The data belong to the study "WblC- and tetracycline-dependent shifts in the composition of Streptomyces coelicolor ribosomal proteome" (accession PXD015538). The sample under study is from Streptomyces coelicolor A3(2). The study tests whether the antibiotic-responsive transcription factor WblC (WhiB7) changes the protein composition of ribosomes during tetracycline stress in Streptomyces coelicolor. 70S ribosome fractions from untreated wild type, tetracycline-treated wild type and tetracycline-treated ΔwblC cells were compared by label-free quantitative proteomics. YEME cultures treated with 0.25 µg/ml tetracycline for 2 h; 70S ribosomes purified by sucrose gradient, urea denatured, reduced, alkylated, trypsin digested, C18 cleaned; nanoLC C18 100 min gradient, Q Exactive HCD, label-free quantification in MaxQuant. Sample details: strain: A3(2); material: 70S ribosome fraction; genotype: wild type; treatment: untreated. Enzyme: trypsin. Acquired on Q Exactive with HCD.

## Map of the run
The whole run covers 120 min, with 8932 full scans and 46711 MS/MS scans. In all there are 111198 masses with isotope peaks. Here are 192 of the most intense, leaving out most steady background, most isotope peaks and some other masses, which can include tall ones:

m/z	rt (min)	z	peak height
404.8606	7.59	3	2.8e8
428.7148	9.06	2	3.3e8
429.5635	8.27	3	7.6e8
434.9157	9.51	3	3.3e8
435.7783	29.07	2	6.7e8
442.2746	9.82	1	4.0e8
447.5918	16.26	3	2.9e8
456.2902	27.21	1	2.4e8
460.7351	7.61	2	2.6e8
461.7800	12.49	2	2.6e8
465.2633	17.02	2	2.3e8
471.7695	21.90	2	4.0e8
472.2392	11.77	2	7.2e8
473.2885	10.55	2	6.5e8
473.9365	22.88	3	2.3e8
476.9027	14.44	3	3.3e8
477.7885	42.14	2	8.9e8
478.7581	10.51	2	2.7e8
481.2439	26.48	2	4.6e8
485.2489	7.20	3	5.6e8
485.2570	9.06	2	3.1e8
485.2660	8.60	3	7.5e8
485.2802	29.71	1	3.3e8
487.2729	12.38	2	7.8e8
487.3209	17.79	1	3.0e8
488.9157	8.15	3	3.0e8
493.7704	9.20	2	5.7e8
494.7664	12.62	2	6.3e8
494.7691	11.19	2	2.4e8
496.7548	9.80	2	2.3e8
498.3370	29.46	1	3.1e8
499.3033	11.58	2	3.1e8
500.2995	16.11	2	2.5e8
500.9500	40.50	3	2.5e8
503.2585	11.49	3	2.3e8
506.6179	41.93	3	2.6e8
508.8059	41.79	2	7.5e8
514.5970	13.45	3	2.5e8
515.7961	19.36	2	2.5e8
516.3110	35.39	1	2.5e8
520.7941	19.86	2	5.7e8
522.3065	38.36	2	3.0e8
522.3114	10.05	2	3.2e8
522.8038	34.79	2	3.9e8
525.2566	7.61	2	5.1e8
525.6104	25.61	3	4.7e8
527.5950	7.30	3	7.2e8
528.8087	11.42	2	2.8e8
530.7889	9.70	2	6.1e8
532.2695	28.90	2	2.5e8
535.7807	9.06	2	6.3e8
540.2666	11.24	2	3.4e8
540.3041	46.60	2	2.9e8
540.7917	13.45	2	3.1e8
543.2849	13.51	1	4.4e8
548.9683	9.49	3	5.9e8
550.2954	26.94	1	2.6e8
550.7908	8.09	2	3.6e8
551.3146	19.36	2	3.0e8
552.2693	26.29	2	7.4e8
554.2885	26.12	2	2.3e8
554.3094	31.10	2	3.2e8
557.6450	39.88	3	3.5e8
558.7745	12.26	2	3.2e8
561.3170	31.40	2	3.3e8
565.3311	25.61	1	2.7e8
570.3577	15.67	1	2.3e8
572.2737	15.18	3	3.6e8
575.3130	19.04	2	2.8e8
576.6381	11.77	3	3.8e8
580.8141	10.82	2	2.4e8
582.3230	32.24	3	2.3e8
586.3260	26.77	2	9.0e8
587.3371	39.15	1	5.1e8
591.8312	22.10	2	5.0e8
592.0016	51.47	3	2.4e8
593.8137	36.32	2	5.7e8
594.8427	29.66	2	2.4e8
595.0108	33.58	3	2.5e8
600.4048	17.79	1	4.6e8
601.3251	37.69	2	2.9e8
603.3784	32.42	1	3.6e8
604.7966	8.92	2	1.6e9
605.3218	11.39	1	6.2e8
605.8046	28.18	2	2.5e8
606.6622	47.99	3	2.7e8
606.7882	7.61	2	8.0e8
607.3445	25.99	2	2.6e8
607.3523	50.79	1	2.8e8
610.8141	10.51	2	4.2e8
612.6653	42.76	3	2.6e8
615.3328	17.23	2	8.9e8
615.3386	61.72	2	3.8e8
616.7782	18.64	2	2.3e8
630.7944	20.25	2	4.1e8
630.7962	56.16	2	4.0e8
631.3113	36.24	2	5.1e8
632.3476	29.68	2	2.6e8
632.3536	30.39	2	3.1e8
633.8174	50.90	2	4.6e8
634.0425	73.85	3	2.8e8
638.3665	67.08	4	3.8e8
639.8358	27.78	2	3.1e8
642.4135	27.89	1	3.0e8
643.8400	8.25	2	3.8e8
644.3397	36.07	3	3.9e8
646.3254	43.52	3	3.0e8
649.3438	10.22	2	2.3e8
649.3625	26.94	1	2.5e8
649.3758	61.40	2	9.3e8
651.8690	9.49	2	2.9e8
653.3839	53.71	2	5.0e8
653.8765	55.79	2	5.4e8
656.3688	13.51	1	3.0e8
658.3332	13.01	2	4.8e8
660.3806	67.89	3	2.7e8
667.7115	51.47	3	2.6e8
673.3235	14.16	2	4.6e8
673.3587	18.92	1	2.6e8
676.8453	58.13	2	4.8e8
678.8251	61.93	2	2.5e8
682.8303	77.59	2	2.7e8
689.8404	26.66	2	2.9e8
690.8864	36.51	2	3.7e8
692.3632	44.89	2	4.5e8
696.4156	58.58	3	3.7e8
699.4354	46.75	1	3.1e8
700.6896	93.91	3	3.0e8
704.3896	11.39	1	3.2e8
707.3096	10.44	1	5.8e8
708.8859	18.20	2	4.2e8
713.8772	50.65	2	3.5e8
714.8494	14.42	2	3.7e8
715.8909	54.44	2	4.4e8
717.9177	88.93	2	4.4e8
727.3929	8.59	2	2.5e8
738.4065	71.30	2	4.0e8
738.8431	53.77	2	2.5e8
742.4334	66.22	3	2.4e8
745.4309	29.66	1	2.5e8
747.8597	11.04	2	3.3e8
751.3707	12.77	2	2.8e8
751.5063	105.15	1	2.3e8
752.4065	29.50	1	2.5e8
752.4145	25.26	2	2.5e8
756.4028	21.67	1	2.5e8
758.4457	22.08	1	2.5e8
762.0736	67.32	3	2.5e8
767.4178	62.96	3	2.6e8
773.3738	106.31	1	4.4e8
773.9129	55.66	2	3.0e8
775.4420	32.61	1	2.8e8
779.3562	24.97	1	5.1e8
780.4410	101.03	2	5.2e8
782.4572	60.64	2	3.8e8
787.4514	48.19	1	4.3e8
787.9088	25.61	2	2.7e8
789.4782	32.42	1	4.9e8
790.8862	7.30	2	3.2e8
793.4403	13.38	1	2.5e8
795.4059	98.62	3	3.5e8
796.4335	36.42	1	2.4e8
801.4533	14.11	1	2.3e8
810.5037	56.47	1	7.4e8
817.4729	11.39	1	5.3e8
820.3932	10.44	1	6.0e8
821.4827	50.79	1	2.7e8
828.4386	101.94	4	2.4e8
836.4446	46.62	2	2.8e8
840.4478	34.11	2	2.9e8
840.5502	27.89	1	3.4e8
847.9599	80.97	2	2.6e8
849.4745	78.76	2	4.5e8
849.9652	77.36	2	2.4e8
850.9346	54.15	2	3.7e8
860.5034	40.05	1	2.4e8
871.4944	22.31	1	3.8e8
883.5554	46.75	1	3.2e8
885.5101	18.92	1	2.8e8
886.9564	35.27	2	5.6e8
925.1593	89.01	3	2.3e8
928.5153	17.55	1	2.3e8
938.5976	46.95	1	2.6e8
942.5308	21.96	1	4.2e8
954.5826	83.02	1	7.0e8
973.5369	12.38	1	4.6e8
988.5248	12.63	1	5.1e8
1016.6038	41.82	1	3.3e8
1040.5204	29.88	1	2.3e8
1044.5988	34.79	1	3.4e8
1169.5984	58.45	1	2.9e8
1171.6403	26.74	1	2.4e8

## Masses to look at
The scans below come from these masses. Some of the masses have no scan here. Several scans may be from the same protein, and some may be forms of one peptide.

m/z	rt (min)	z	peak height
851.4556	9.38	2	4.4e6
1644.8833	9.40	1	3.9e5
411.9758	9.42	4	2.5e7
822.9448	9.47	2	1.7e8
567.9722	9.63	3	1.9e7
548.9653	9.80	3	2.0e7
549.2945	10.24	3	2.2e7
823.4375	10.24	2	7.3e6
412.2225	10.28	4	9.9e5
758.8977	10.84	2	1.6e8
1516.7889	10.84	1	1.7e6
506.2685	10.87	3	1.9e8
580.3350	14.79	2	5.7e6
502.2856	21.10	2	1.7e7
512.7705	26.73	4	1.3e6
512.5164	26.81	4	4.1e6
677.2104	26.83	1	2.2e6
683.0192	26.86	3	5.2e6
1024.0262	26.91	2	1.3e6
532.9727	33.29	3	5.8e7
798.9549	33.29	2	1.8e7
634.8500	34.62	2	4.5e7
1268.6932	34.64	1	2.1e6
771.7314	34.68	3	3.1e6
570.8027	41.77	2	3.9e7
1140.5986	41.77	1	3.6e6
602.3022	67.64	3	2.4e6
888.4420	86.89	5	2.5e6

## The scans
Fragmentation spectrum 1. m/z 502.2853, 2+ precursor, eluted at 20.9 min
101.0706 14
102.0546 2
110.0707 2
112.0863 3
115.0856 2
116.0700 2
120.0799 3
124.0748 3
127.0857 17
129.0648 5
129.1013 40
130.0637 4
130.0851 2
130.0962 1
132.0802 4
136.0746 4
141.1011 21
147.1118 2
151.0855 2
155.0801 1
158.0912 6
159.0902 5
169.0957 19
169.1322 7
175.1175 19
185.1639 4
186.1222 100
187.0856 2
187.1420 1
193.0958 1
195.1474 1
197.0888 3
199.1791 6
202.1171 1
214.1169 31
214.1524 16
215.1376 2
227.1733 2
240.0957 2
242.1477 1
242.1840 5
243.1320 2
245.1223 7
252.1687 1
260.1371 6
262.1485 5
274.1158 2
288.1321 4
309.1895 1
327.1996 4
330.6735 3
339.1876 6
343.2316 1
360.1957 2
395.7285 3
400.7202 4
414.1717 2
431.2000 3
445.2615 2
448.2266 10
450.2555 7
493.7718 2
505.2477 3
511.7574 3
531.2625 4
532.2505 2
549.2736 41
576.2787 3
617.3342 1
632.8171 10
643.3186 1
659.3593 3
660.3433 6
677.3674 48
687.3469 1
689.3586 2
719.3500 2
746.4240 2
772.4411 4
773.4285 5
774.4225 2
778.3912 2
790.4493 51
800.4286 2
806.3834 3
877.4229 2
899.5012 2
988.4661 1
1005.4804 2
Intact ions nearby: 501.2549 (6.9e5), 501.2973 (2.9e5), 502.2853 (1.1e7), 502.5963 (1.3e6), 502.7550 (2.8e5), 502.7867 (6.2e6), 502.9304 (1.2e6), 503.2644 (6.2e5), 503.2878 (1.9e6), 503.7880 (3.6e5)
Proposed peptides:
1. NVIKTWSR 0.99
Fragment ions: 175.1175 y1, 262.1485 y2, 448.2266 y3, 549.2736 y4, 677.3674 y5, 339.1876 y5++, 790.4493 y6, 395.7285 y6++, 445.2615 y7++, 214.1169 b2, 327.1996 b3, 158.0912 y1-NH3, 245.1223 y2-NH3, 431.2000 y3-NH3, 531.2625 y4-H2O, 532.2505 y4-NH3, 659.3593 y5-H2O, 660.3433 y5-NH3, 330.6735 y5-NH3++, 772.4411 y6-H2O, 773.4285 y6-NH3, 197.0888 b2-NH3, 309.1895 b3-H2O, 186.1222 a2, 493.7718 p-NH3++, 242.1840 internal IK, 260.1371 internal TW-CO, 274.1158 internal WS, 288.1321 internal TW, 343.2316 internal IKT, 112.0863 Imm-R-NH3, 159.0902 Imm-W

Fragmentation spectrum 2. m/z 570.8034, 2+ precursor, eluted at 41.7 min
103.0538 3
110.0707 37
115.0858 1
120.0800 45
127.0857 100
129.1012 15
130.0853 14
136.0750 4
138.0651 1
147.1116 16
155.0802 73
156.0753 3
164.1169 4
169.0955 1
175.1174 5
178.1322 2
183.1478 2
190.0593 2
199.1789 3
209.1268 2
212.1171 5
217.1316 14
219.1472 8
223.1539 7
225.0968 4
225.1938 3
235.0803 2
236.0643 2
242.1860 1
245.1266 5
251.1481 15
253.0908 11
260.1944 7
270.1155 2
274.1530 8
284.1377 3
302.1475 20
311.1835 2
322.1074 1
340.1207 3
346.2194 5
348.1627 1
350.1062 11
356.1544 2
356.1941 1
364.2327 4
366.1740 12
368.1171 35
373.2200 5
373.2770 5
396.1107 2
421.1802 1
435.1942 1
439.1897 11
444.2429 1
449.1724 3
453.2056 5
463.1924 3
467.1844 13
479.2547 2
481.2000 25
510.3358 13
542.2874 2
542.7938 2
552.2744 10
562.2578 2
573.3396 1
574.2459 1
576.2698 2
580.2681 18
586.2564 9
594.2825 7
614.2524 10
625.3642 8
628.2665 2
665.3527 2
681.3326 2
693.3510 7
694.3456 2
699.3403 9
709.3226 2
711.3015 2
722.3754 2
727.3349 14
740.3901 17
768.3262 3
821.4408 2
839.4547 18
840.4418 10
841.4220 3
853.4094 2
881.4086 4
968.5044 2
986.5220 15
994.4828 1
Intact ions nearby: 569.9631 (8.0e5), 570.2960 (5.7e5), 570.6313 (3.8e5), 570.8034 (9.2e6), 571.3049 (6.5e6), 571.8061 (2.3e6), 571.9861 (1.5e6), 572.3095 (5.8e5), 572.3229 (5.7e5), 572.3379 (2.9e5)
Proposed peptides:
1. GPFVDDHLIK 0.99
Fragment ions: 147.1116 y1, 260.1944 y2, 373.2770 y3, 510.3358 y4, 625.3642 y5, 740.3901 y6, 839.4547 y7, 986.5220 y8, 542.2874 y9++, 155.0802 b2, 302.1475 b3, 768.3262 b7, 881.4086 b8, 994.4828 b9, 129.1012 y1-H2O, 130.0853 y1-NH3, 242.1860 y2-H2O, 722.3754 y6-H2O, 821.4408 y7-H2O, 968.5044 y8-H2O, 284.1377 b3-H2O, 127.0857 a2, 274.1530 a3, 853.4094 a8, 217.1316 internal PF-CO, 223.1539 internal HL-CO, 225.0968 internal DH-CO, 245.1266 internal PF, 251.1481 internal HL, 253.0908 internal DH, 364.2327 internal HLI, 366.1740 internal DHL, 368.1171 internal DDH, 467.1844 internal VDDH, 479.2547 internal DHLI, 481.2000 internal DDHL, 574.2459 internal PFVDD, 711.3015 internal PFVDDH, 110.0707 Imm-H, 120.0800 Imm-F, 542.7938 y9++ M+1

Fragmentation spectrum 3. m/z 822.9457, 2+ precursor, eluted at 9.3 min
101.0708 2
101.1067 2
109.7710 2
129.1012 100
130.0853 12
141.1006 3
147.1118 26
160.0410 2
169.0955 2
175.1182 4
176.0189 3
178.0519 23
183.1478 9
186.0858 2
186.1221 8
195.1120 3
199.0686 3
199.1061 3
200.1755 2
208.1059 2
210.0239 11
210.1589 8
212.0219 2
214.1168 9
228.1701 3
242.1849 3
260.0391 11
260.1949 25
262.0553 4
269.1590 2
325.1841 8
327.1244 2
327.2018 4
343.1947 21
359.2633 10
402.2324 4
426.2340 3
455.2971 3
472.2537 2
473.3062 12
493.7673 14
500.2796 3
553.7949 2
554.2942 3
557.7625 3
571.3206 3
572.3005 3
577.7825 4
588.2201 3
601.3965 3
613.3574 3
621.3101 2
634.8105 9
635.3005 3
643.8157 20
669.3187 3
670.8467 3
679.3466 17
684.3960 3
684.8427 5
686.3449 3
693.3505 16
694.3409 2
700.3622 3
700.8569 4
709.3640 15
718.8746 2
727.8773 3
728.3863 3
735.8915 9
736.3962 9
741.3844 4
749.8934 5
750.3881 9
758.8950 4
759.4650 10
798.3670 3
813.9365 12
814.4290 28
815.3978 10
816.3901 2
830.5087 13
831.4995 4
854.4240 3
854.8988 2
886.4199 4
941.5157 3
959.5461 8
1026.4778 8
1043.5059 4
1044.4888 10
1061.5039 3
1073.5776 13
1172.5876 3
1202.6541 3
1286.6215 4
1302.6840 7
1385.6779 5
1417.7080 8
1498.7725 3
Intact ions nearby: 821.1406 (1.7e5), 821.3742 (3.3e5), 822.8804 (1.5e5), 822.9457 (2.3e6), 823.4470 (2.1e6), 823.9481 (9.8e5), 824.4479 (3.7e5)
Proposed peptides:
1. KVDTQNEAGTKNVIK 0.99
Fragment ions: 147.1118 y1, 260.1949 y2, 359.2633 y3, 473.3062 y4, 601.3965 y5, 759.4650 y7, 830.5087 y8, 959.5461 y9, 1073.5776 y10, 1302.6840 y12, 1417.7080 y13, 709.3640 y13++, 758.8950 y14++, 228.1701 b2, 343.1947 b3, 572.3005 b5, 686.3449 b6, 886.4199 b8, 1044.4888 b10, 1172.5876 b11, 1286.6215 b12, 643.8157 b12++, 1385.6779 b13, 693.3505 b13++, 1498.7725 b14, 749.8934 b14++, 129.1012 y1-H2O, 130.0853 y1-NH3, 242.1849 y2-H2O, 455.2971 y4-H2O, 700.3622 y13-H2O++, 700.8569 y13-NH3++, 750.3881 y14-NH3++, 210.1589 b2-H2O, 325.1841 b3-H2O, 426.2340 b4-H2O, 554.2942 b5-H2O, 669.3187 b6-NH3, 798.3670 b7-NH3, 1026.4778 b10-H2O, 577.7825 b11-H2O++, 634.8105 b12-H2O++, 635.3005 b12-NH3++, 684.8427 b13-NH3++, 741.3844 b14-NH3++, 101.1067 a1, 200.1755 a2, 813.9365 p-H2O++, 814.4290 p-NH3++, 186.1221 internal NV-CO, 214.1168 internal NV, 327.2018 internal NVI, 101.0708 Imm-Q

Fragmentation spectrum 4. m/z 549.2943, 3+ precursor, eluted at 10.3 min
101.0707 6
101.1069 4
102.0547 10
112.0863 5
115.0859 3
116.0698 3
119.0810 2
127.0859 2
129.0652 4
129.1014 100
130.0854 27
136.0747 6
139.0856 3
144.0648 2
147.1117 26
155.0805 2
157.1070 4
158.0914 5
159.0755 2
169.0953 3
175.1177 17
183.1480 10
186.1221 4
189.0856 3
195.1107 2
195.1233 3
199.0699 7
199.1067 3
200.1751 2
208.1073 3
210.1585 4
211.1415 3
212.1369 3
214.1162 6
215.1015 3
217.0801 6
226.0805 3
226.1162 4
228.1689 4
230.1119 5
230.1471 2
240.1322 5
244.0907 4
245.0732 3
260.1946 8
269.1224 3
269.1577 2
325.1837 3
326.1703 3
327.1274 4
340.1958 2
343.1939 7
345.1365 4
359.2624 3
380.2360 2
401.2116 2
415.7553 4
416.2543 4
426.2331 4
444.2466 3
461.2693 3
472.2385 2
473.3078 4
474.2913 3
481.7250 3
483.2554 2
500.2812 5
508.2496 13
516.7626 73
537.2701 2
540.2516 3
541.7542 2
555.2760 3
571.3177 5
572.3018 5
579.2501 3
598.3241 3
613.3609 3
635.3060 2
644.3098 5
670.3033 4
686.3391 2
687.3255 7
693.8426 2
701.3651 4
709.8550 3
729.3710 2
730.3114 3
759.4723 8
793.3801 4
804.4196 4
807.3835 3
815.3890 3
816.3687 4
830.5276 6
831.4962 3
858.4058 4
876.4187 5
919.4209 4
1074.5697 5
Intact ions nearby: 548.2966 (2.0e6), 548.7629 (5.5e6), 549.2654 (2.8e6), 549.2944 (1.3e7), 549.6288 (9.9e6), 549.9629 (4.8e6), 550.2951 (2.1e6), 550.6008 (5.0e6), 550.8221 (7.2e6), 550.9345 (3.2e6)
Compared with scan 3, the neutral mass is about 0.98 Da heavier. Recurring here: scan 3's b2, b3, b5, y1, y2, y3, y4 and y7. Shifted by that mass, divided by the ion's charge: that scan's b6 to 687.3255, b12++ to 644.3098, b13++ to 693.8426, y10 to 1074.5697, y13++ to 709.8550.
Proposed peptides:
1. KVDTQN[Deamidated]EAGTKNVIK 0.98
Fragment ions: 147.1117 y1, 260.1946 y2, 359.2624 y3, 473.3078 y4, 759.4723 y7, 380.2360 y7++, 415.7553 y8++, 1074.5697 y10, 709.8550 y13++, 228.1689 b2, 343.1939 b3, 444.2466 b4, 572.3018 b5, 687.3255 b6, 816.3687 b7, 644.3098 b12++, 693.8426 b13++, 129.1014 y1-H2O, 130.0854 y1-NH3, 210.1585 b2-H2O, 211.1415 b2-NH3, 325.1837 b3-H2O, 326.1703 b3-NH3, 426.2331 b4-H2O, 555.2760 b5-NH3, 670.3033 b6-NH3, 635.3060 b12-H2O++, 101.1069 a1, 200.1751 a2, 230.1119 internal AGT, 327.1274 internal DTQ-H2O, 345.1365 internal DTQ, 401.2116 internal GTKN, 101.0707 Imm-Q, 102.0547 Imm-E

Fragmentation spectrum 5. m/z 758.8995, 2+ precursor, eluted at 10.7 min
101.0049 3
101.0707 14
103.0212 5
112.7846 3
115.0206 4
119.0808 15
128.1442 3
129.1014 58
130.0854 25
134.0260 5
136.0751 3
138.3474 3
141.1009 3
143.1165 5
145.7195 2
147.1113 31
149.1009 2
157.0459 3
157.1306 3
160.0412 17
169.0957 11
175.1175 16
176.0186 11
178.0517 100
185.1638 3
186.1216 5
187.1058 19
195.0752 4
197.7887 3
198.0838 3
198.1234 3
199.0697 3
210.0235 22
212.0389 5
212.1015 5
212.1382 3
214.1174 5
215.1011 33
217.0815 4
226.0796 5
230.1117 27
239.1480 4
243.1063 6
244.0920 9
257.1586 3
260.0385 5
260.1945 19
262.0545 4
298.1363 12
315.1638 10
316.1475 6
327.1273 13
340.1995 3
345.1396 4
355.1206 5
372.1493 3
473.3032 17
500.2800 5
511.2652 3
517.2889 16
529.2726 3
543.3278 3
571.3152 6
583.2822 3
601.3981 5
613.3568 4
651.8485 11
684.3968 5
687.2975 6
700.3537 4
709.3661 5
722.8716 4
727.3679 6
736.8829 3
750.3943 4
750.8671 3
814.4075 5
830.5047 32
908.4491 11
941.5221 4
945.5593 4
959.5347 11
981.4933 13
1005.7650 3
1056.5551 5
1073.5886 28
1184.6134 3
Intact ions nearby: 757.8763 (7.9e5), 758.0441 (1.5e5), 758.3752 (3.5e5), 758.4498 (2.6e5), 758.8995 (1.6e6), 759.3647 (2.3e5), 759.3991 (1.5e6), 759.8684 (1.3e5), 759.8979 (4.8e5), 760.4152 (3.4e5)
Relative to scan 3, this peptide measures about 128.09 Da lighter. Shared peaks include scan 3's y1, y2, y4, y5, y8, y9, y10 and y13++. Moved by the same mass: scan 3's b3 to 215.1011 (b2 here).
Proposed peptides:
1. VDTQNEAGTKNVIK 0.99
Fragment ions: 147.1113 y1, 260.1945 y2, 473.3032 y4, 601.3981 y5, 830.5047 y8, 959.5347 y9, 1073.5886 y10, 651.8485 y12++, 709.3661 y13++, 215.1011 b2, 316.1475 b3, 129.1014 y1-H2O, 130.0854 y1-NH3, 1056.5551 y10-NH3, 1184.6134 y11-NH3, 700.3537 y13-H2O++, 298.1363 b3-H2O, 187.1058 a2, 212.1015 internal AGT-H2O, 230.1117 internal AGT, 327.1273 internal DTQ-H2O, 345.1396 internal DTQ, 372.1493 internal QNE, 101.0707 Imm-Q

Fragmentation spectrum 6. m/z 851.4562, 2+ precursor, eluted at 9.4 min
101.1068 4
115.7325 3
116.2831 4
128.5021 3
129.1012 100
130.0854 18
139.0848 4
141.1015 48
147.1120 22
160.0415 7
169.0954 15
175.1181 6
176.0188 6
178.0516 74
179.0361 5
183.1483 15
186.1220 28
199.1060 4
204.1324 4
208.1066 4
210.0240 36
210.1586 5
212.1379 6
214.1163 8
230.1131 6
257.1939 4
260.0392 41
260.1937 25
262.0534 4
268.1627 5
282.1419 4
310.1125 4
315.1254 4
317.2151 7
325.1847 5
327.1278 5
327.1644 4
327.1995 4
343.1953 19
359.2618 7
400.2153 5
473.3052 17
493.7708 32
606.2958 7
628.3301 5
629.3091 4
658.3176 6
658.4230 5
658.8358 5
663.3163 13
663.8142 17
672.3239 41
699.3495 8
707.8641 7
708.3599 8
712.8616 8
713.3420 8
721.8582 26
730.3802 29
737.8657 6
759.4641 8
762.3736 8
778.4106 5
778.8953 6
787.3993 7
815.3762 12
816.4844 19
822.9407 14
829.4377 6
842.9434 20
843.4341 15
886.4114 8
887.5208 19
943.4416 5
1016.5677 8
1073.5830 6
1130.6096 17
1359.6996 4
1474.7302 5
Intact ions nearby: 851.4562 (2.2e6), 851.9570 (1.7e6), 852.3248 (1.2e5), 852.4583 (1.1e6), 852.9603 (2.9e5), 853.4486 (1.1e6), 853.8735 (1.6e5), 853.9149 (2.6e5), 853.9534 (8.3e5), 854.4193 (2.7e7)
Relative to scan 3, this peptide measures about 57.02 Da heavier. Recurring here: scan 3's b3, b8, y1, y2, y3 and y4. Shifted by that mass, divided by the ion's charge: that scan's b12++ to 672.3239, b13++ to 721.8582, b14++ to 778.4106, y5 to 658.4230, y7 to 816.4844.
Proposed peptides:
1. KVDTQNEAGTK[Carbamidomethyl]NVIK 0.90
Fragment ions: 147.1120 y1, 260.1937 y2, 359.2618 y3, 473.3052 y4, 658.4230 y5, 759.4641 y6, 816.4844 y7, 887.5208 y8, 1016.5677 y9, 1130.6096 y10, 1359.6996 y12, 1474.7302 y13, 737.8657 y13++, 787.3993 y14++, 343.1953 b3, 815.3762 b7, 886.4114 b8, 943.4416 b9, 672.3239 b12++, 721.8582 b13++, 778.4106 b14++, 129.1012 y1-H2O, 130.0854 y1-NH3, 778.8953 y14-NH3++, 210.1586 b2-H2O, 325.1847 b3-H2O, 606.2958 b11-H2O++, 663.3163 b12-H2O++, 663.8142 b12-NH3++, 712.8616 b13-H2O++, 713.3420 b13-NH3++, 101.1068 a1, 842.9434 p-NH3++, 230.1131 internal AGT, 315.1254 internal NEA, 327.1995 internal NVI

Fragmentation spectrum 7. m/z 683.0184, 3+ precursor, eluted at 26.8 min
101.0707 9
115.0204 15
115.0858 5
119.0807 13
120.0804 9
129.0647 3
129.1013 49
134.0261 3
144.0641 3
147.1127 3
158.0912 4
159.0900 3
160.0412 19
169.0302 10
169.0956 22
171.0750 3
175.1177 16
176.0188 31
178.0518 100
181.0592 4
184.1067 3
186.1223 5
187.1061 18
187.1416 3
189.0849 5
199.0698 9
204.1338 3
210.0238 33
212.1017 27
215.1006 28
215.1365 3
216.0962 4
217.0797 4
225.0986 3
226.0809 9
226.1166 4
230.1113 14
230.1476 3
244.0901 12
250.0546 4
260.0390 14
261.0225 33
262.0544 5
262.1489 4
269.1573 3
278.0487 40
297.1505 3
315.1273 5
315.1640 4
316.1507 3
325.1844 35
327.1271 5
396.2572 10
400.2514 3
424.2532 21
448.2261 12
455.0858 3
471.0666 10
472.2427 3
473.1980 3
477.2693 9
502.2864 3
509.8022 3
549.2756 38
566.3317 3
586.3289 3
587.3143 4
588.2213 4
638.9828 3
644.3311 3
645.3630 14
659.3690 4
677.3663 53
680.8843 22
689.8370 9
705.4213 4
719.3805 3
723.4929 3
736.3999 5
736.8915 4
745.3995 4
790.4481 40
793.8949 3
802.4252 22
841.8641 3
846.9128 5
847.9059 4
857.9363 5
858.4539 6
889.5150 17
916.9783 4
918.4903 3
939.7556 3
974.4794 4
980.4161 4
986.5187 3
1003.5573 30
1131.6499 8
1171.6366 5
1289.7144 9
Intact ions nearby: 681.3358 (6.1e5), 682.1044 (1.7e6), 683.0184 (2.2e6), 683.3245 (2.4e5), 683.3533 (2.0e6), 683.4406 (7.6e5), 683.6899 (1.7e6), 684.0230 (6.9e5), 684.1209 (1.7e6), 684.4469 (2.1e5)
Relative to scan 5, this peptide measures about 530.25 Da heavier. Recurring here: scan 5's b2 and b3. Shifted by that mass, divided by the ion's charge: that scan's y1 to 677.3663 (y5 here), y2 to 790.4481 (y6 here), y4 to 1003.5573 (y8 here), y5 to 1131.6499 (y9 here), y12++ to 916.9783 (y16++ here).
Proposed peptides:
1. VDTQNEAGTKNVIKTWSR 0.99
Fragment ions: 175.1177 y1, 262.1489 y2, 448.2261 y3, 549.2756 y4, 677.3663 y5, 790.4481 y6, 889.5150 y7, 1003.5573 y8, 502.2864 y8++, 1131.6499 y9, 566.3317 y9++, 1289.7144 y11, 645.3630 y11++, 680.8843 y12++, 745.3995 y13++, 802.4252 y14++, 916.9783 y16++, 974.4794 y17++, 215.1006 b2, 316.1507 b3, 158.0912 y1-NH3, 986.5187 y8-NH3, 736.3999 y13-H2O++, 736.8915 y13-NH3++, 857.9363 y15-NH3++, 187.1061 a2, 212.1017 internal AGT-H2O, 230.1113 internal AGT, 315.1273 internal NEA, 473.1980 internal TQNE, 101.0707 Imm-Q, 159.0900 Imm-W

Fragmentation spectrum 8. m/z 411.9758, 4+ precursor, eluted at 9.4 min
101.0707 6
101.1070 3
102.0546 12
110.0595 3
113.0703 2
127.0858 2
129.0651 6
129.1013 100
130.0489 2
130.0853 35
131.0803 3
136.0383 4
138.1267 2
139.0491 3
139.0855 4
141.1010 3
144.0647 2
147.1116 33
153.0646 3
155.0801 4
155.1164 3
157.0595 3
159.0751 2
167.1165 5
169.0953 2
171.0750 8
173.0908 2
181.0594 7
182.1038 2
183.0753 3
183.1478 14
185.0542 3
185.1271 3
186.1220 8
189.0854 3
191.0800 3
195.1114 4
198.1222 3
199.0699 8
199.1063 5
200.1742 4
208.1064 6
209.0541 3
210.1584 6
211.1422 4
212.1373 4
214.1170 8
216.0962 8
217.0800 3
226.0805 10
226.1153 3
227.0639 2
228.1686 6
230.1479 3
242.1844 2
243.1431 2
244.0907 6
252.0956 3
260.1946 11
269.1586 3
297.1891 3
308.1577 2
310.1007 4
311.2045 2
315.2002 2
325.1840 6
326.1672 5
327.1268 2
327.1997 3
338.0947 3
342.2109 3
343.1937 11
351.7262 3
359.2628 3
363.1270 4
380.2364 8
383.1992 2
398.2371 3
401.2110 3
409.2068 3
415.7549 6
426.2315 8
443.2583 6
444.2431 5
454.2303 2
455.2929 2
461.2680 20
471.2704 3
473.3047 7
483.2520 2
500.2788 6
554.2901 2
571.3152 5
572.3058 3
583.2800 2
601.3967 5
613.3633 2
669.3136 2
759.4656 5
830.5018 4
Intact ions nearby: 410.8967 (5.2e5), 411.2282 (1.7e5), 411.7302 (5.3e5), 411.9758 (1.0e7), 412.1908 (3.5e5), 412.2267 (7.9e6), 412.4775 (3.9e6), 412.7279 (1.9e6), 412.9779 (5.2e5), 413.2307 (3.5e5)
Same neutral mass as scan 3, at another charge and at about the same time. Shared peaks include scan 3's b3, y1, y2, y3, y4, y5, y7 and y8.
Proposed peptides:
1. KVDTQNEAGTKNVIK 0.99
Fragment ions: 147.1116 y1, 260.1946 y2, 359.2628 y3, 473.3047 y4, 601.3967 y5, 351.7262 y6++, 759.4656 y7, 380.2364 y7++, 830.5018 y8, 415.7549 y8++, 228.1686 b2, 343.1937 b3, 444.2431 b4, 129.1013 y1-H2O, 130.0853 y1-NH3, 242.1844 y2-H2O, 455.2929 y4-H2O, 471.2704 y9-H2O++, 210.1584 b2-H2O, 211.1422 b2-NH3, 325.1840 b3-H2O, 326.1672 b3-NH3, 426.2315 b4-H2O, 554.2901 b5-H2O, 669.3136 b6-NH3, 101.1070 a1, 200.1742 a2, 315.2002 a3, 327.1997 internal NVI, 342.2109 internal KNV, 401.2110 internal GTKN, 443.2583 internal TKNV, 101.0707 Imm-Q, 102.0546 Imm-E

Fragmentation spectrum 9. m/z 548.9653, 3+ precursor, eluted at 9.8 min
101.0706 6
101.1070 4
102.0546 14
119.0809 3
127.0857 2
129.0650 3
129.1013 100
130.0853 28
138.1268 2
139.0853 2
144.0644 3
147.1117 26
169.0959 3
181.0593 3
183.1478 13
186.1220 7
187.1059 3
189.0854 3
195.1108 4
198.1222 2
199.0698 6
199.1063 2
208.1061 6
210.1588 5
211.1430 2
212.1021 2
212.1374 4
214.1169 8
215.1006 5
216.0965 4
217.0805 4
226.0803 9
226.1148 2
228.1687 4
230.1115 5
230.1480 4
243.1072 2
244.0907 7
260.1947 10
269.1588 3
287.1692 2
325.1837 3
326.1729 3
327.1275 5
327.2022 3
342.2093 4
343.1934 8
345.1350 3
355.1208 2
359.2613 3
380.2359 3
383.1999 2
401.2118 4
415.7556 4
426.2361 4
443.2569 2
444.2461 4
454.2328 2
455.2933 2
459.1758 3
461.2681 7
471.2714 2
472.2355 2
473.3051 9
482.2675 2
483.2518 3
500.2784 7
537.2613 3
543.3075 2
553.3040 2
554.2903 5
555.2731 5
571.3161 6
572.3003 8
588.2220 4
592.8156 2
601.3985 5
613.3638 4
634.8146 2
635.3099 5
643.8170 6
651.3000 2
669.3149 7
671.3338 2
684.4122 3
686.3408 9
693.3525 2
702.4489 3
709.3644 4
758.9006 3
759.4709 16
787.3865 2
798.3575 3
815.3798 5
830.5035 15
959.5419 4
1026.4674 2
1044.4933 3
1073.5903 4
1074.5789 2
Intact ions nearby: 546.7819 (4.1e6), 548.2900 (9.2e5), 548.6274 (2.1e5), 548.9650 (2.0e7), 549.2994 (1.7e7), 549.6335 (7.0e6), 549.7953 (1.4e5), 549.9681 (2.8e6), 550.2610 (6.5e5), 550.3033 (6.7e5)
The same neutral mass as scan 8, in a different charge state and at about the same time. The peaks in common include that scan's y2, y3, y4, y5, y7, y7++, y8 and y8++.
Proposed peptides:
1. KVDTQNEAGTKNVIK 0.99
Fragment ions: 147.1117 y1, 260.1947 y2, 359.2613 y3, 473.3051 y4, 601.3985 y5, 702.4489 y6, 759.4709 y7, 380.2359 y7++, 830.5035 y8, 415.7556 y8++, 959.5419 y9, 1073.5903 y10, 709.3644 y13++, 758.9006 y14++, 228.1687 b2, 343.1934 b3, 444.2461 b4, 572.3003 b5, 686.3408 b6, 815.3798 b7, 1044.4933 b10, 643.8170 b12++, 693.3525 b13++, 129.1013 y1-H2O, 130.0853 y1-NH3, 455.2933 y4-H2O, 471.2714 y9-H2O++, 592.8156 y11-NH3++, 210.1588 b2-H2O, 211.1430 b2-NH3, 325.1837 b3-H2O, 326.1729 b3-NH3, 426.2361 b4-H2O, 554.2903 b5-H2O, 555.2731 b5-NH3, 669.3149 b6-NH3, 798.3575 b7-NH3, 1026.4674 b10-H2O, 634.8146 b12-H2O++, 635.3099 b12-NH3++, 101.1070 a1, 787.3865 a7, 129.0650 internal AG, 186.1220 internal NV-CO, 187.1059 internal VD-CO, 189.0854 internal DT-CO, 199.0698 internal DT-H2O, 212.1021 internal TQ-H2O, 212.1374 internal TK-H2O, 214.1169 internal NV, 215.1006 internal VD, 216.0965 internal NE-CO, 217.0805 internal DT, 226.0803 internal NE-H2O, 230.1115 internal TQ, 230.1480 internal TK, 243.1072 internal QN, 244.0907 internal NE, 269.1588 internal GTK-H2O, 287.1692 internal GTK, 327.2022 internal NVI, 342.2093 internal KNV, 401.2118 internal GTKN, 443.2569 internal TKNV, 101.0706 Imm-Q, 102.0546 Imm-E

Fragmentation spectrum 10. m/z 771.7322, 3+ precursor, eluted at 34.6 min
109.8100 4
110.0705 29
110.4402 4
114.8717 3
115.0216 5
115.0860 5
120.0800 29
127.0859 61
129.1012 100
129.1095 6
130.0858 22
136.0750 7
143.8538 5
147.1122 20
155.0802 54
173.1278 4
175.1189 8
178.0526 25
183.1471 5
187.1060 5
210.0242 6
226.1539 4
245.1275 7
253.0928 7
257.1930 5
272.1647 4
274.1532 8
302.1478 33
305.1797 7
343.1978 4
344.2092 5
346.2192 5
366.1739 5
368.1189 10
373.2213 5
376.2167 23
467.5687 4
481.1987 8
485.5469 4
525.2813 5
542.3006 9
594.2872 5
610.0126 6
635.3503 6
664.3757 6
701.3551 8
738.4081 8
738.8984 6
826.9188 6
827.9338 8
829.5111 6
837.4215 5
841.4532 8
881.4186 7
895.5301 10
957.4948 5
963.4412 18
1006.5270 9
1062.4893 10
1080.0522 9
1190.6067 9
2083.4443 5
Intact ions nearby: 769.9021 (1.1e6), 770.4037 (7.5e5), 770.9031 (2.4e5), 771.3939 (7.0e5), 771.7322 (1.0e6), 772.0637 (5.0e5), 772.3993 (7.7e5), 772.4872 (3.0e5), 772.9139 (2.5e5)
Proposed peptides:
1. GPFVDDHLIKKVDTQNEAGTK selected as M+1 0.99
Fragment ions: 147.1122 y1, 305.1797 y3, 376.2167 y4, 963.4412 y9, 1062.4893 y10, 1190.6067 y11, 841.4532 y15++, 155.0802 b2, 302.1478 b3, 881.4186 b8, 129.1012 y1-H2O, 130.0858 y1-NH3, 127.0859 a2, 274.1532 a3, 245.1275 internal PF, 253.0928 internal DH, 257.1930 internal KK, 343.1978 internal KVD, 366.1739 internal DHL, 368.1189 internal DDH, 481.1987 internal DDHL, 110.0705 Imm-H, 120.0800 Imm-F

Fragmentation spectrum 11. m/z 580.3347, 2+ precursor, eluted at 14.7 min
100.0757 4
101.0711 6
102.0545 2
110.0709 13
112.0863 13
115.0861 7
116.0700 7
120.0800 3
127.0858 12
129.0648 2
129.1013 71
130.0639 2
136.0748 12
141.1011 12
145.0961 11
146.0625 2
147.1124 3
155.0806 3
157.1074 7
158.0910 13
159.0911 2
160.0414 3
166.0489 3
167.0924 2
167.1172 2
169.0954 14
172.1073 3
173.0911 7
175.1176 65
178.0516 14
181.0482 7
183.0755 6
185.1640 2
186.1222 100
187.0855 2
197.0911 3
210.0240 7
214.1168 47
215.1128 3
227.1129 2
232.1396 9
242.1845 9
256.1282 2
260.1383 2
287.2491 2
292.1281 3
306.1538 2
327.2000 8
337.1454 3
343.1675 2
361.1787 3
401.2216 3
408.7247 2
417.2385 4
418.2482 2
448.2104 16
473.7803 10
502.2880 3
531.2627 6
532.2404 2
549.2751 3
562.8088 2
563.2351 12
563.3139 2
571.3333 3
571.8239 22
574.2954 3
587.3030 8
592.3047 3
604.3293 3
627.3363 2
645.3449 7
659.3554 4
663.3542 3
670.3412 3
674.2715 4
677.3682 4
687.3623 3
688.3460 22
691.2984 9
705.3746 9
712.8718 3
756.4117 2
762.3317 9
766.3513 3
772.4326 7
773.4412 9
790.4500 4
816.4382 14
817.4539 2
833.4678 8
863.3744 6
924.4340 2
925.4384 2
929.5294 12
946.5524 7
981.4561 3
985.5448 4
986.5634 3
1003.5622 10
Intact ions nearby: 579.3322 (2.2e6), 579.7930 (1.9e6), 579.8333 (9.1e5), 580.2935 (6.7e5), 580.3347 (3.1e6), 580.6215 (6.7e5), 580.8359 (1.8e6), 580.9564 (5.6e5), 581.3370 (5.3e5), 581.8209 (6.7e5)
Compared with scan 1, the neutral mass is about 156.10 Da heavier. The peaks in common include that scan's b2, b3 and y1. Moved by the same mass, divided by the ion's charge: that scan's y2 to 418.2482 (y3 here), y3 to 604.3293 (y4 here), y4 to 705.3746 (y5 here), y5 to 833.4678 (y6 here), y5++ to 417.2385 (y6++ here).
Proposed peptides:
1. NVIKTWSRR 0.90
Fragment ions: 175.1176 y1, 418.2482 y3, 604.3293 y4, 705.3746 y5, 833.4678 y6, 417.2385 y6++, 946.5524 y7, 473.7803 y7++, 214.1168 b2, 327.2000 b3, 985.5448 b8, 157.1074 y1-H2O, 158.0910 y1-NH3, 401.2216 y3-NH3, 587.3030 y4-NH3, 687.3623 y5-H2O, 688.3460 y5-NH3, 816.4382 y6-NH3, 408.7247 y6-NH3++, 929.5294 y7-NH3, 197.0911 b2-NH3, 186.1222 a2, 571.3333 p-H2O++, 571.8239 p-NH3++, 242.1845 internal IK, 531.2627 internal TWSR, 112.0863 Imm-R-NH3, 159.0911 Imm-W

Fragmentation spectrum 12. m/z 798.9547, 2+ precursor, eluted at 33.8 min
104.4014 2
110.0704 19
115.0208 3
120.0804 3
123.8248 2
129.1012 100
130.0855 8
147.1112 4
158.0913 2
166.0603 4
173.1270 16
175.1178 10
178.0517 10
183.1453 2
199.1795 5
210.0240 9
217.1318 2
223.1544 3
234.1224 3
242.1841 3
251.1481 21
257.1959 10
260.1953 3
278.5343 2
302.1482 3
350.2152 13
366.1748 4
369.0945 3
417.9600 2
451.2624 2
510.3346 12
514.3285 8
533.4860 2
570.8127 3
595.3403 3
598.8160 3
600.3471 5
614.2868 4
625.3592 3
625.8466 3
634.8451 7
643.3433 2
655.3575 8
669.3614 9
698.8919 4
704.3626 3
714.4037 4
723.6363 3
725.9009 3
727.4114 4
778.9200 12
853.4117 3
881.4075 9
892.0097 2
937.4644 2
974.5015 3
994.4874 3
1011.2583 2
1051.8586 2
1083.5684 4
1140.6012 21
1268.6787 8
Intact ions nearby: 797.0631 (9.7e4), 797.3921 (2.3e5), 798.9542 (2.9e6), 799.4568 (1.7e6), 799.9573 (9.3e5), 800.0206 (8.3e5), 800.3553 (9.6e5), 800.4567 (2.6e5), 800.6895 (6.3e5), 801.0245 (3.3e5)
Relative to scan 2, the neutral mass is about 456.30 Da heavier. The peaks in common include that scan's y1, y2, y4 and y5.
Proposed peptides:
1. SLKKGPFVDDHLIK 0.99
Fragment ions: 147.1112 y1, 260.1953 y2, 510.3346 y4, 625.3592 y5, 1083.5684 y9, 1140.6012 y10, 1268.6787 y11, 634.8451 y11++, 698.8919 y12++, 514.3285 b5, 669.3614 b12++, 725.9009 b13++, 129.1012 y1-H2O, 130.0855 y1-NH3, 242.1841 y2-H2O, 625.8466 y11-H2O++, 173.1270 a2, 302.1482 internal GPF, 366.1748 internal DHL, 110.0704 Imm-H, 120.0804 Imm-F

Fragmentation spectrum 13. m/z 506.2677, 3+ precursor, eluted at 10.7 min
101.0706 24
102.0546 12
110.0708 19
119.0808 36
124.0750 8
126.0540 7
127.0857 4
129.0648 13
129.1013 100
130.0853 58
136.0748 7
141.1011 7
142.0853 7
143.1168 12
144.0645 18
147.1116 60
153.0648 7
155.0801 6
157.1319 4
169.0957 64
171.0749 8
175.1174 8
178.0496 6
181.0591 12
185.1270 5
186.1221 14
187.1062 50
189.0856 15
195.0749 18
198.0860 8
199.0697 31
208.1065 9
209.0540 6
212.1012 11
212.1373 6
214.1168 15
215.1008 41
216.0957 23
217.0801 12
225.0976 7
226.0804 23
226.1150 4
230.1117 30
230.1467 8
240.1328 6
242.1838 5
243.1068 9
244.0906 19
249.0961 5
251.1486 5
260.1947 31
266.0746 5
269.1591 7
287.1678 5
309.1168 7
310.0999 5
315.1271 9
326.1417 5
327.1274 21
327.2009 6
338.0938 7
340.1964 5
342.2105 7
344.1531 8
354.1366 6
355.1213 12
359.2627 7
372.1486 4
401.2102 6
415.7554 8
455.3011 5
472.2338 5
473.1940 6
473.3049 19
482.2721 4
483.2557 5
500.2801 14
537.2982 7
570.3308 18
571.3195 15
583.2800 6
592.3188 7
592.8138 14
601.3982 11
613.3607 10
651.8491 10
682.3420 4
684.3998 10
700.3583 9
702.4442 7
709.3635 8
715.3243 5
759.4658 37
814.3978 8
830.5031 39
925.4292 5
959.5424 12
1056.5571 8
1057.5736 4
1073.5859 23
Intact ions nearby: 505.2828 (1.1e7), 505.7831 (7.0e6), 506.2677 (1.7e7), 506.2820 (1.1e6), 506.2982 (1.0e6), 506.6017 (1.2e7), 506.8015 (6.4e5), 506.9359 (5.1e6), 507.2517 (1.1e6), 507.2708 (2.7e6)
Same neutral mass as scan 5, at another charge and at about the same time. Shared peaks include scan 5's y2, y4, y5, y8, y9, y10, y12++ and y13++.
Proposed peptides:
1. VDTQNEAGTKNVIK 0.99
Fragment ions: 147.1116 y1, 260.1947 y2, 359.2627 y3, 473.3049 y4, 601.3982 y5, 702.4442 y6, 759.4658 y7, 830.5031 y8, 415.7554 y8++, 959.5424 y9, 1073.5859 y10, 537.2982 y10++, 651.8491 y12++, 709.3635 y13++, 215.1008 b2, 129.1013 y1-H2O, 130.0853 y1-NH3, 242.1838 y2-H2O, 1056.5571 y10-NH3, 592.3188 y11-H2O++, 592.8138 y11-NH3++, 700.3583 y13-H2O++, 187.1062 a2, 212.1012 internal AGT-H2O, 230.1117 internal AGT, 269.1591 internal GTK-H2O, 287.1678 internal GTK, 315.1271 internal NEA, 326.1417 internal TQN-H2O, 327.2009 internal NVI, 342.2105 internal KNV, 344.1531 internal TQN, 354.1366 internal QNE-H2O, 372.1486 internal QNE, 401.2102 internal GTKN, 473.1940 internal TQNE, 101.0706 Imm-Q, 102.0546 Imm-E

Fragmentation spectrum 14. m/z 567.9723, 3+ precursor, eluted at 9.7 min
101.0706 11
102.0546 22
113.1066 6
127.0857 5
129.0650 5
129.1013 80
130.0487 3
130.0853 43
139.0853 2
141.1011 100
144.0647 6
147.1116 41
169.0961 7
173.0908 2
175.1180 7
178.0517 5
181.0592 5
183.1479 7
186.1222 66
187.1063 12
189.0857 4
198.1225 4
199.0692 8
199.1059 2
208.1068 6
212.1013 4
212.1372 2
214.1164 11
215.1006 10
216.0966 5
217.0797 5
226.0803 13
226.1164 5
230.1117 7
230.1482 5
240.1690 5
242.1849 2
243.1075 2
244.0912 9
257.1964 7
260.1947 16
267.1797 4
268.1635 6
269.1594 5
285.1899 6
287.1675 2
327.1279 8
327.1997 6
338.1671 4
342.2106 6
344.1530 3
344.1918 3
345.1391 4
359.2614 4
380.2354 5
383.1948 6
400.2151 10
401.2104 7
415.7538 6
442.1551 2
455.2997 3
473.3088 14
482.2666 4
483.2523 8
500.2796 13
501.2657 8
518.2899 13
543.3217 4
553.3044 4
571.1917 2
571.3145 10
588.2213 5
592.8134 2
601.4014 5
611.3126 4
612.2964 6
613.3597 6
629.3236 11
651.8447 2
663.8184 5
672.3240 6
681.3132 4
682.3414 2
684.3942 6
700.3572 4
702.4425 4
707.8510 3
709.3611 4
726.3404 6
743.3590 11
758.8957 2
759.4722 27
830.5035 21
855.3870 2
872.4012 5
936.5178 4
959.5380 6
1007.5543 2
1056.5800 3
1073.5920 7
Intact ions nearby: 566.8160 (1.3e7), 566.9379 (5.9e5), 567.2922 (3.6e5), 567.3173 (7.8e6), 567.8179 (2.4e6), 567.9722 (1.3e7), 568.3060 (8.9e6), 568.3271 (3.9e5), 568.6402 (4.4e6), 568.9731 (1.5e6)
The same neutral mass as scan 6, in a different charge state and at about the same time. A modification may sit on another residue here, which would move the fragments between the two sites. Recurring here: that scan's b12++, y1, y2, y3 and y4.
Proposed peptides:
1. [Carbamidomethyl]-KVDTQNEAGTKNVIK 0.75
2. K[Carbamidomethyl]VDTQNEAGTKNVIK 0.15
Positional isomers that this scan does not fully resolve.
Fragment ions for the first candidate: 147.1116 y1, 260.1947 y2, 359.2614 y3, 473.3088 y4, 601.4014 y5, 702.4425 y6, 759.4722 y7, 380.2354 y7++, 830.5035 y8, 415.7538 y8++, 959.5380 y9, 1073.5920 y10, 651.8447 y12++, 709.3611 y13++, 758.8957 y14++, 186.1222 b1, 285.1899 b2, 400.2151 b3, 501.2657 b4, 629.3236 b5, 743.3590 b6, 872.4012 b7, 672.3240 b12++, 129.1013 y1-H2O, 130.0853 y1-NH3, 242.1849 y2-H2O, 592.8134 y11-NH3++, 700.3572 y13-H2O++, 267.1797 b2-H2O, 268.1635 b2-NH3, 383.1948 b3-NH3, 483.2523 b4-H2O, 611.3126 b5-H2O, 612.2964 b5-NH3, 726.3404 b6-NH3, 855.3870 b7-NH3, 663.8184 b12-NH3++, 257.1964 a2, 129.0650 internal AG, 187.1063 internal VD-CO, 189.0857 internal DT-CO, 199.0692 internal DT-H2O, 212.1013 internal TQ-H2O, 212.1372 internal TK-H2O, 214.1164 internal NV, 215.1006 internal VD, 216.0966 internal NE-CO, 217.0797 internal DT, 226.0803 internal NE-H2O, 230.1117 internal TQ, 230.1482 internal TK, 243.1075 internal QN, 244.0912 internal NE, 269.1594 internal GTK-H2O, 287.1675 internal GTK, 327.1279 internal DTQ-H2O, 327.1997 internal NVI, 342.2106 internal KNV, 344.1530 internal TQN, 344.1918 internal TKN, 345.1391 internal DTQ, 401.2104 internal GTKN, 101.0706 Imm-Q, 102.0546 Imm-E

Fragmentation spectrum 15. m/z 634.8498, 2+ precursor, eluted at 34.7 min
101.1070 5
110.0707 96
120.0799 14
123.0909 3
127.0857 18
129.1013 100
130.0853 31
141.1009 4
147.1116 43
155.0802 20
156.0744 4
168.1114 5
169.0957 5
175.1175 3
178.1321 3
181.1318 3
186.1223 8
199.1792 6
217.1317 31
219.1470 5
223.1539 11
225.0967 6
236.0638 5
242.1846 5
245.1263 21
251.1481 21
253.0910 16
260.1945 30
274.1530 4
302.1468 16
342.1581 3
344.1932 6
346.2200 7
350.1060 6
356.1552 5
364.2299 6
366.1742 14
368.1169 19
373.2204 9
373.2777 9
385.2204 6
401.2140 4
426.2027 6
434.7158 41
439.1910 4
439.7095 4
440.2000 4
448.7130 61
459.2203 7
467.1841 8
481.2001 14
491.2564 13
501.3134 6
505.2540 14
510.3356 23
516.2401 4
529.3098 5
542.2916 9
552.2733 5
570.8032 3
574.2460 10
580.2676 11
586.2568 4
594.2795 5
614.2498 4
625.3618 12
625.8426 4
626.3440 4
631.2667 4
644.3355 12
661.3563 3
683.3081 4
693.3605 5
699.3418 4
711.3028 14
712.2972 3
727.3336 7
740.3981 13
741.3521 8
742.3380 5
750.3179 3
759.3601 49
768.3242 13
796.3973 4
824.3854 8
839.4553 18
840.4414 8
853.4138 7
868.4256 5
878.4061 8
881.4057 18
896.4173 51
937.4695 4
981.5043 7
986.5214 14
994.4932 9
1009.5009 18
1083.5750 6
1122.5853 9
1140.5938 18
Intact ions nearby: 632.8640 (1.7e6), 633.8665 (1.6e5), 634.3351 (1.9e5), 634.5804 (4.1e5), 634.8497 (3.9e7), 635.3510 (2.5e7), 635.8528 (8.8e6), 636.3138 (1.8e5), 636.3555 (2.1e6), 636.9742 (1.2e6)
Compared with scan 2, the neutral mass is about 128.09 Da heavier. Shared peaks include scan 2's y1, y2, y3, y4, y5, y7, y8 and y9++. Moved by the same mass: scan 2's b7 to 896.4173 (b8 here), b8 to 1009.5009 (b9 here), b9 to 1122.5853 (b10 here).
Proposed peptides:
1. KGPFVDDHLIK 0.99
Fragment ions: 147.1116 y1, 260.1945 y2, 373.2777 y3, 510.3356 y4, 625.3618 y5, 839.4553 y7, 986.5214 y8, 1083.5750 y9, 542.2916 y9++, 1140.5938 y10, 570.8032 y10++, 186.1223 b2, 529.3098 b5, 644.3355 b6, 759.3601 b7, 896.4173 b8, 448.7130 b8++, 1009.5009 b9, 505.2540 b9++, 1122.5853 b10, 129.1013 y1-H2O, 130.0853 y1-NH3, 242.1846 y2-H2O, 168.1114 b2-H2O, 169.0957 b2-NH3, 741.3521 b7-H2O, 742.3380 b7-NH3, 878.4061 b8-H2O, 439.7095 b8-H2O++, 440.2000 b8-NH3++, 101.1070 a1, 501.3134 a5, 868.4256 a8, 981.5043 a9, 625.8426 p-H2O++, 127.0857 internal GP-CO, 155.0802 internal GP, 217.1317 internal PF-CO, 223.1539 internal HL-CO, 225.0967 internal DH-CO, 245.1263 internal PF, 251.1481 internal HL, 253.0910 internal DH, 302.1468 internal GPF, 344.1932 internal PFV, 364.2299 internal HLI, 366.1742 internal DHL, 368.1169 internal DDH, 401.2140 internal GPFV, 459.2203 internal PFVD, 467.1841 internal VDDH, 481.2001 internal DDHL, 574.2460 internal PFVDD, 711.3028 internal PFVDDH, 110.0707 Imm-H, 120.0799 Imm-F, 626.3440 p-H2O++ M+1

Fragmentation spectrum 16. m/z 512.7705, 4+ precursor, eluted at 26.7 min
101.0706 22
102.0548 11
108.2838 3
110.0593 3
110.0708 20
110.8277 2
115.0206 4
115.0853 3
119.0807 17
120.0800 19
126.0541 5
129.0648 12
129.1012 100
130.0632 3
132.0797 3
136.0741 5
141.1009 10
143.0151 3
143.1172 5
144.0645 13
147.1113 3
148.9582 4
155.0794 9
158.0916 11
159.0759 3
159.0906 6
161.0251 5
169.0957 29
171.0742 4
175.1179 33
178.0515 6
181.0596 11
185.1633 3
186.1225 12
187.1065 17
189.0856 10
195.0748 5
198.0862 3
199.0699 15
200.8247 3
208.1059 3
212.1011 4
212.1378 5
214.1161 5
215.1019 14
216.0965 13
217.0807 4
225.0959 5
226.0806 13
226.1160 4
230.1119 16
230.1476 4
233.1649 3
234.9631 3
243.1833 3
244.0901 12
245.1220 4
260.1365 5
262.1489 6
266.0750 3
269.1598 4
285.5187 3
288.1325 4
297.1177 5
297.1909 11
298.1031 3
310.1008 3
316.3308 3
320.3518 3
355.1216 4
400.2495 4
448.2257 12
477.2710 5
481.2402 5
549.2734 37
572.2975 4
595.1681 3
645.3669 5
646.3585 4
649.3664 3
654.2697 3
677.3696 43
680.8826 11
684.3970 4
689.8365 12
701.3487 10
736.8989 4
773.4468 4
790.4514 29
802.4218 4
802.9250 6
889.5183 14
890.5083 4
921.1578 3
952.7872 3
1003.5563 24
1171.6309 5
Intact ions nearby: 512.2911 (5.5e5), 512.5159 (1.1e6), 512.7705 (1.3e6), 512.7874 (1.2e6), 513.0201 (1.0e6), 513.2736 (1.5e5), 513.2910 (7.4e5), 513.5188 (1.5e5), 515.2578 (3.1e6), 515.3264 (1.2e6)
Proposed peptides:
1. VDTQNEAGTKNVIKTWSR selected as M+1 0.90
Fragment ions: 175.1179 y1, 262.1489 y2, 448.2257 y3, 549.2734 y4, 677.3696 y5, 790.4514 y6, 889.5183 y7, 1003.5563 y8, 645.3669 y11++, 680.8826 y12++, 802.4218 y14++, 215.1019 b2, 158.0916 y1-NH3, 245.1220 y2-NH3, 736.8989 y13-NH3++, 187.1065 a2, 212.1011 internal AGT-H2O, 230.1119 internal AGT, 101.0706 Imm-Q, 102.0548 Imm-E, 159.0906 Imm-W, 802.9250 y14++ M+1

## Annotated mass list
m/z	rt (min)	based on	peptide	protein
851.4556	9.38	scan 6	KVDTQNEAGTK[Carbamidomethyl]NVIK	rpsS
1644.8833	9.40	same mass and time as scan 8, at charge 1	KVDTQNEAGTKNVIK	rpsS
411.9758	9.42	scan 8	KVDTQNEAGTKNVIK	rpsS
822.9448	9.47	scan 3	KVDTQNEAGTKNVIK	rpsS
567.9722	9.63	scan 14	[Carbamidomethyl]-KVDTQNEAGTKNVIK (site uncertain)	rpsS
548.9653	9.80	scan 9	KVDTQNEAGTKNVIK	rpsS
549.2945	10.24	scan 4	KVDTQN[Deamidated]EAGTKNVIK	rpsS
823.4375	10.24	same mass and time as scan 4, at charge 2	KVDTQN[Deamidated]EAGTKNVIK	rpsS
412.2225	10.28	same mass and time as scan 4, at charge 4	KVDTQN[Deamidated]EAGTKNVIK	rpsS
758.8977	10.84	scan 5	VDTQNEAGTKNVIK	rpsS
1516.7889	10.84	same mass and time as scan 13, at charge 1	VDTQNEAGTKNVIK	rpsS
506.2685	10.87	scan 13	VDTQNEAGTKNVIK	rpsS
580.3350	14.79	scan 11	NVIKTWSRR	rpsS
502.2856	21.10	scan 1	NVIKTWSR	rpsS
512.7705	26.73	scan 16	VDTQNEAGTKNVIKTWSR selected as M+1	rpsS
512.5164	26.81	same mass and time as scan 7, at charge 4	VDTQNEAGTKNVIKTWSR	rpsS
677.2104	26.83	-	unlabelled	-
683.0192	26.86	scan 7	VDTQNEAGTKNVIKTWSR	rpsS
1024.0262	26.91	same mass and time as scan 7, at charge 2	VDTQNEAGTKNVIKTWSR	rpsS
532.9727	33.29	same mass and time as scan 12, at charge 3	SLKKGPFVDDHLIK	rpsS
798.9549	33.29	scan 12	SLKKGPFVDDHLIK	rpsS
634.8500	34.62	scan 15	KGPFVDDHLIK	rpsS
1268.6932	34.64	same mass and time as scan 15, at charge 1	KGPFVDDHLIK	rpsS
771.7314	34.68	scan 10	GPFVDDHLIKKVDTQNEAGTK selected as M+1	rpsS
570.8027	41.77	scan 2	GPFVDDHLIK	rpsS
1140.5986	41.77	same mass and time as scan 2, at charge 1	GPFVDDHLIK	rpsS
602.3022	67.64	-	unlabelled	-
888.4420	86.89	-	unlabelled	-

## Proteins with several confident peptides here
- Scans 1, 2, 3, 4, 5, 6, 7, 8, 9, 10, 11, 12, 13, 14, 15 and 16: 9 peptides of Small ribosomal subunit protein uS19 (rpsS, Q9L0D6). These scans cover residues 4-37 of its 93 residues.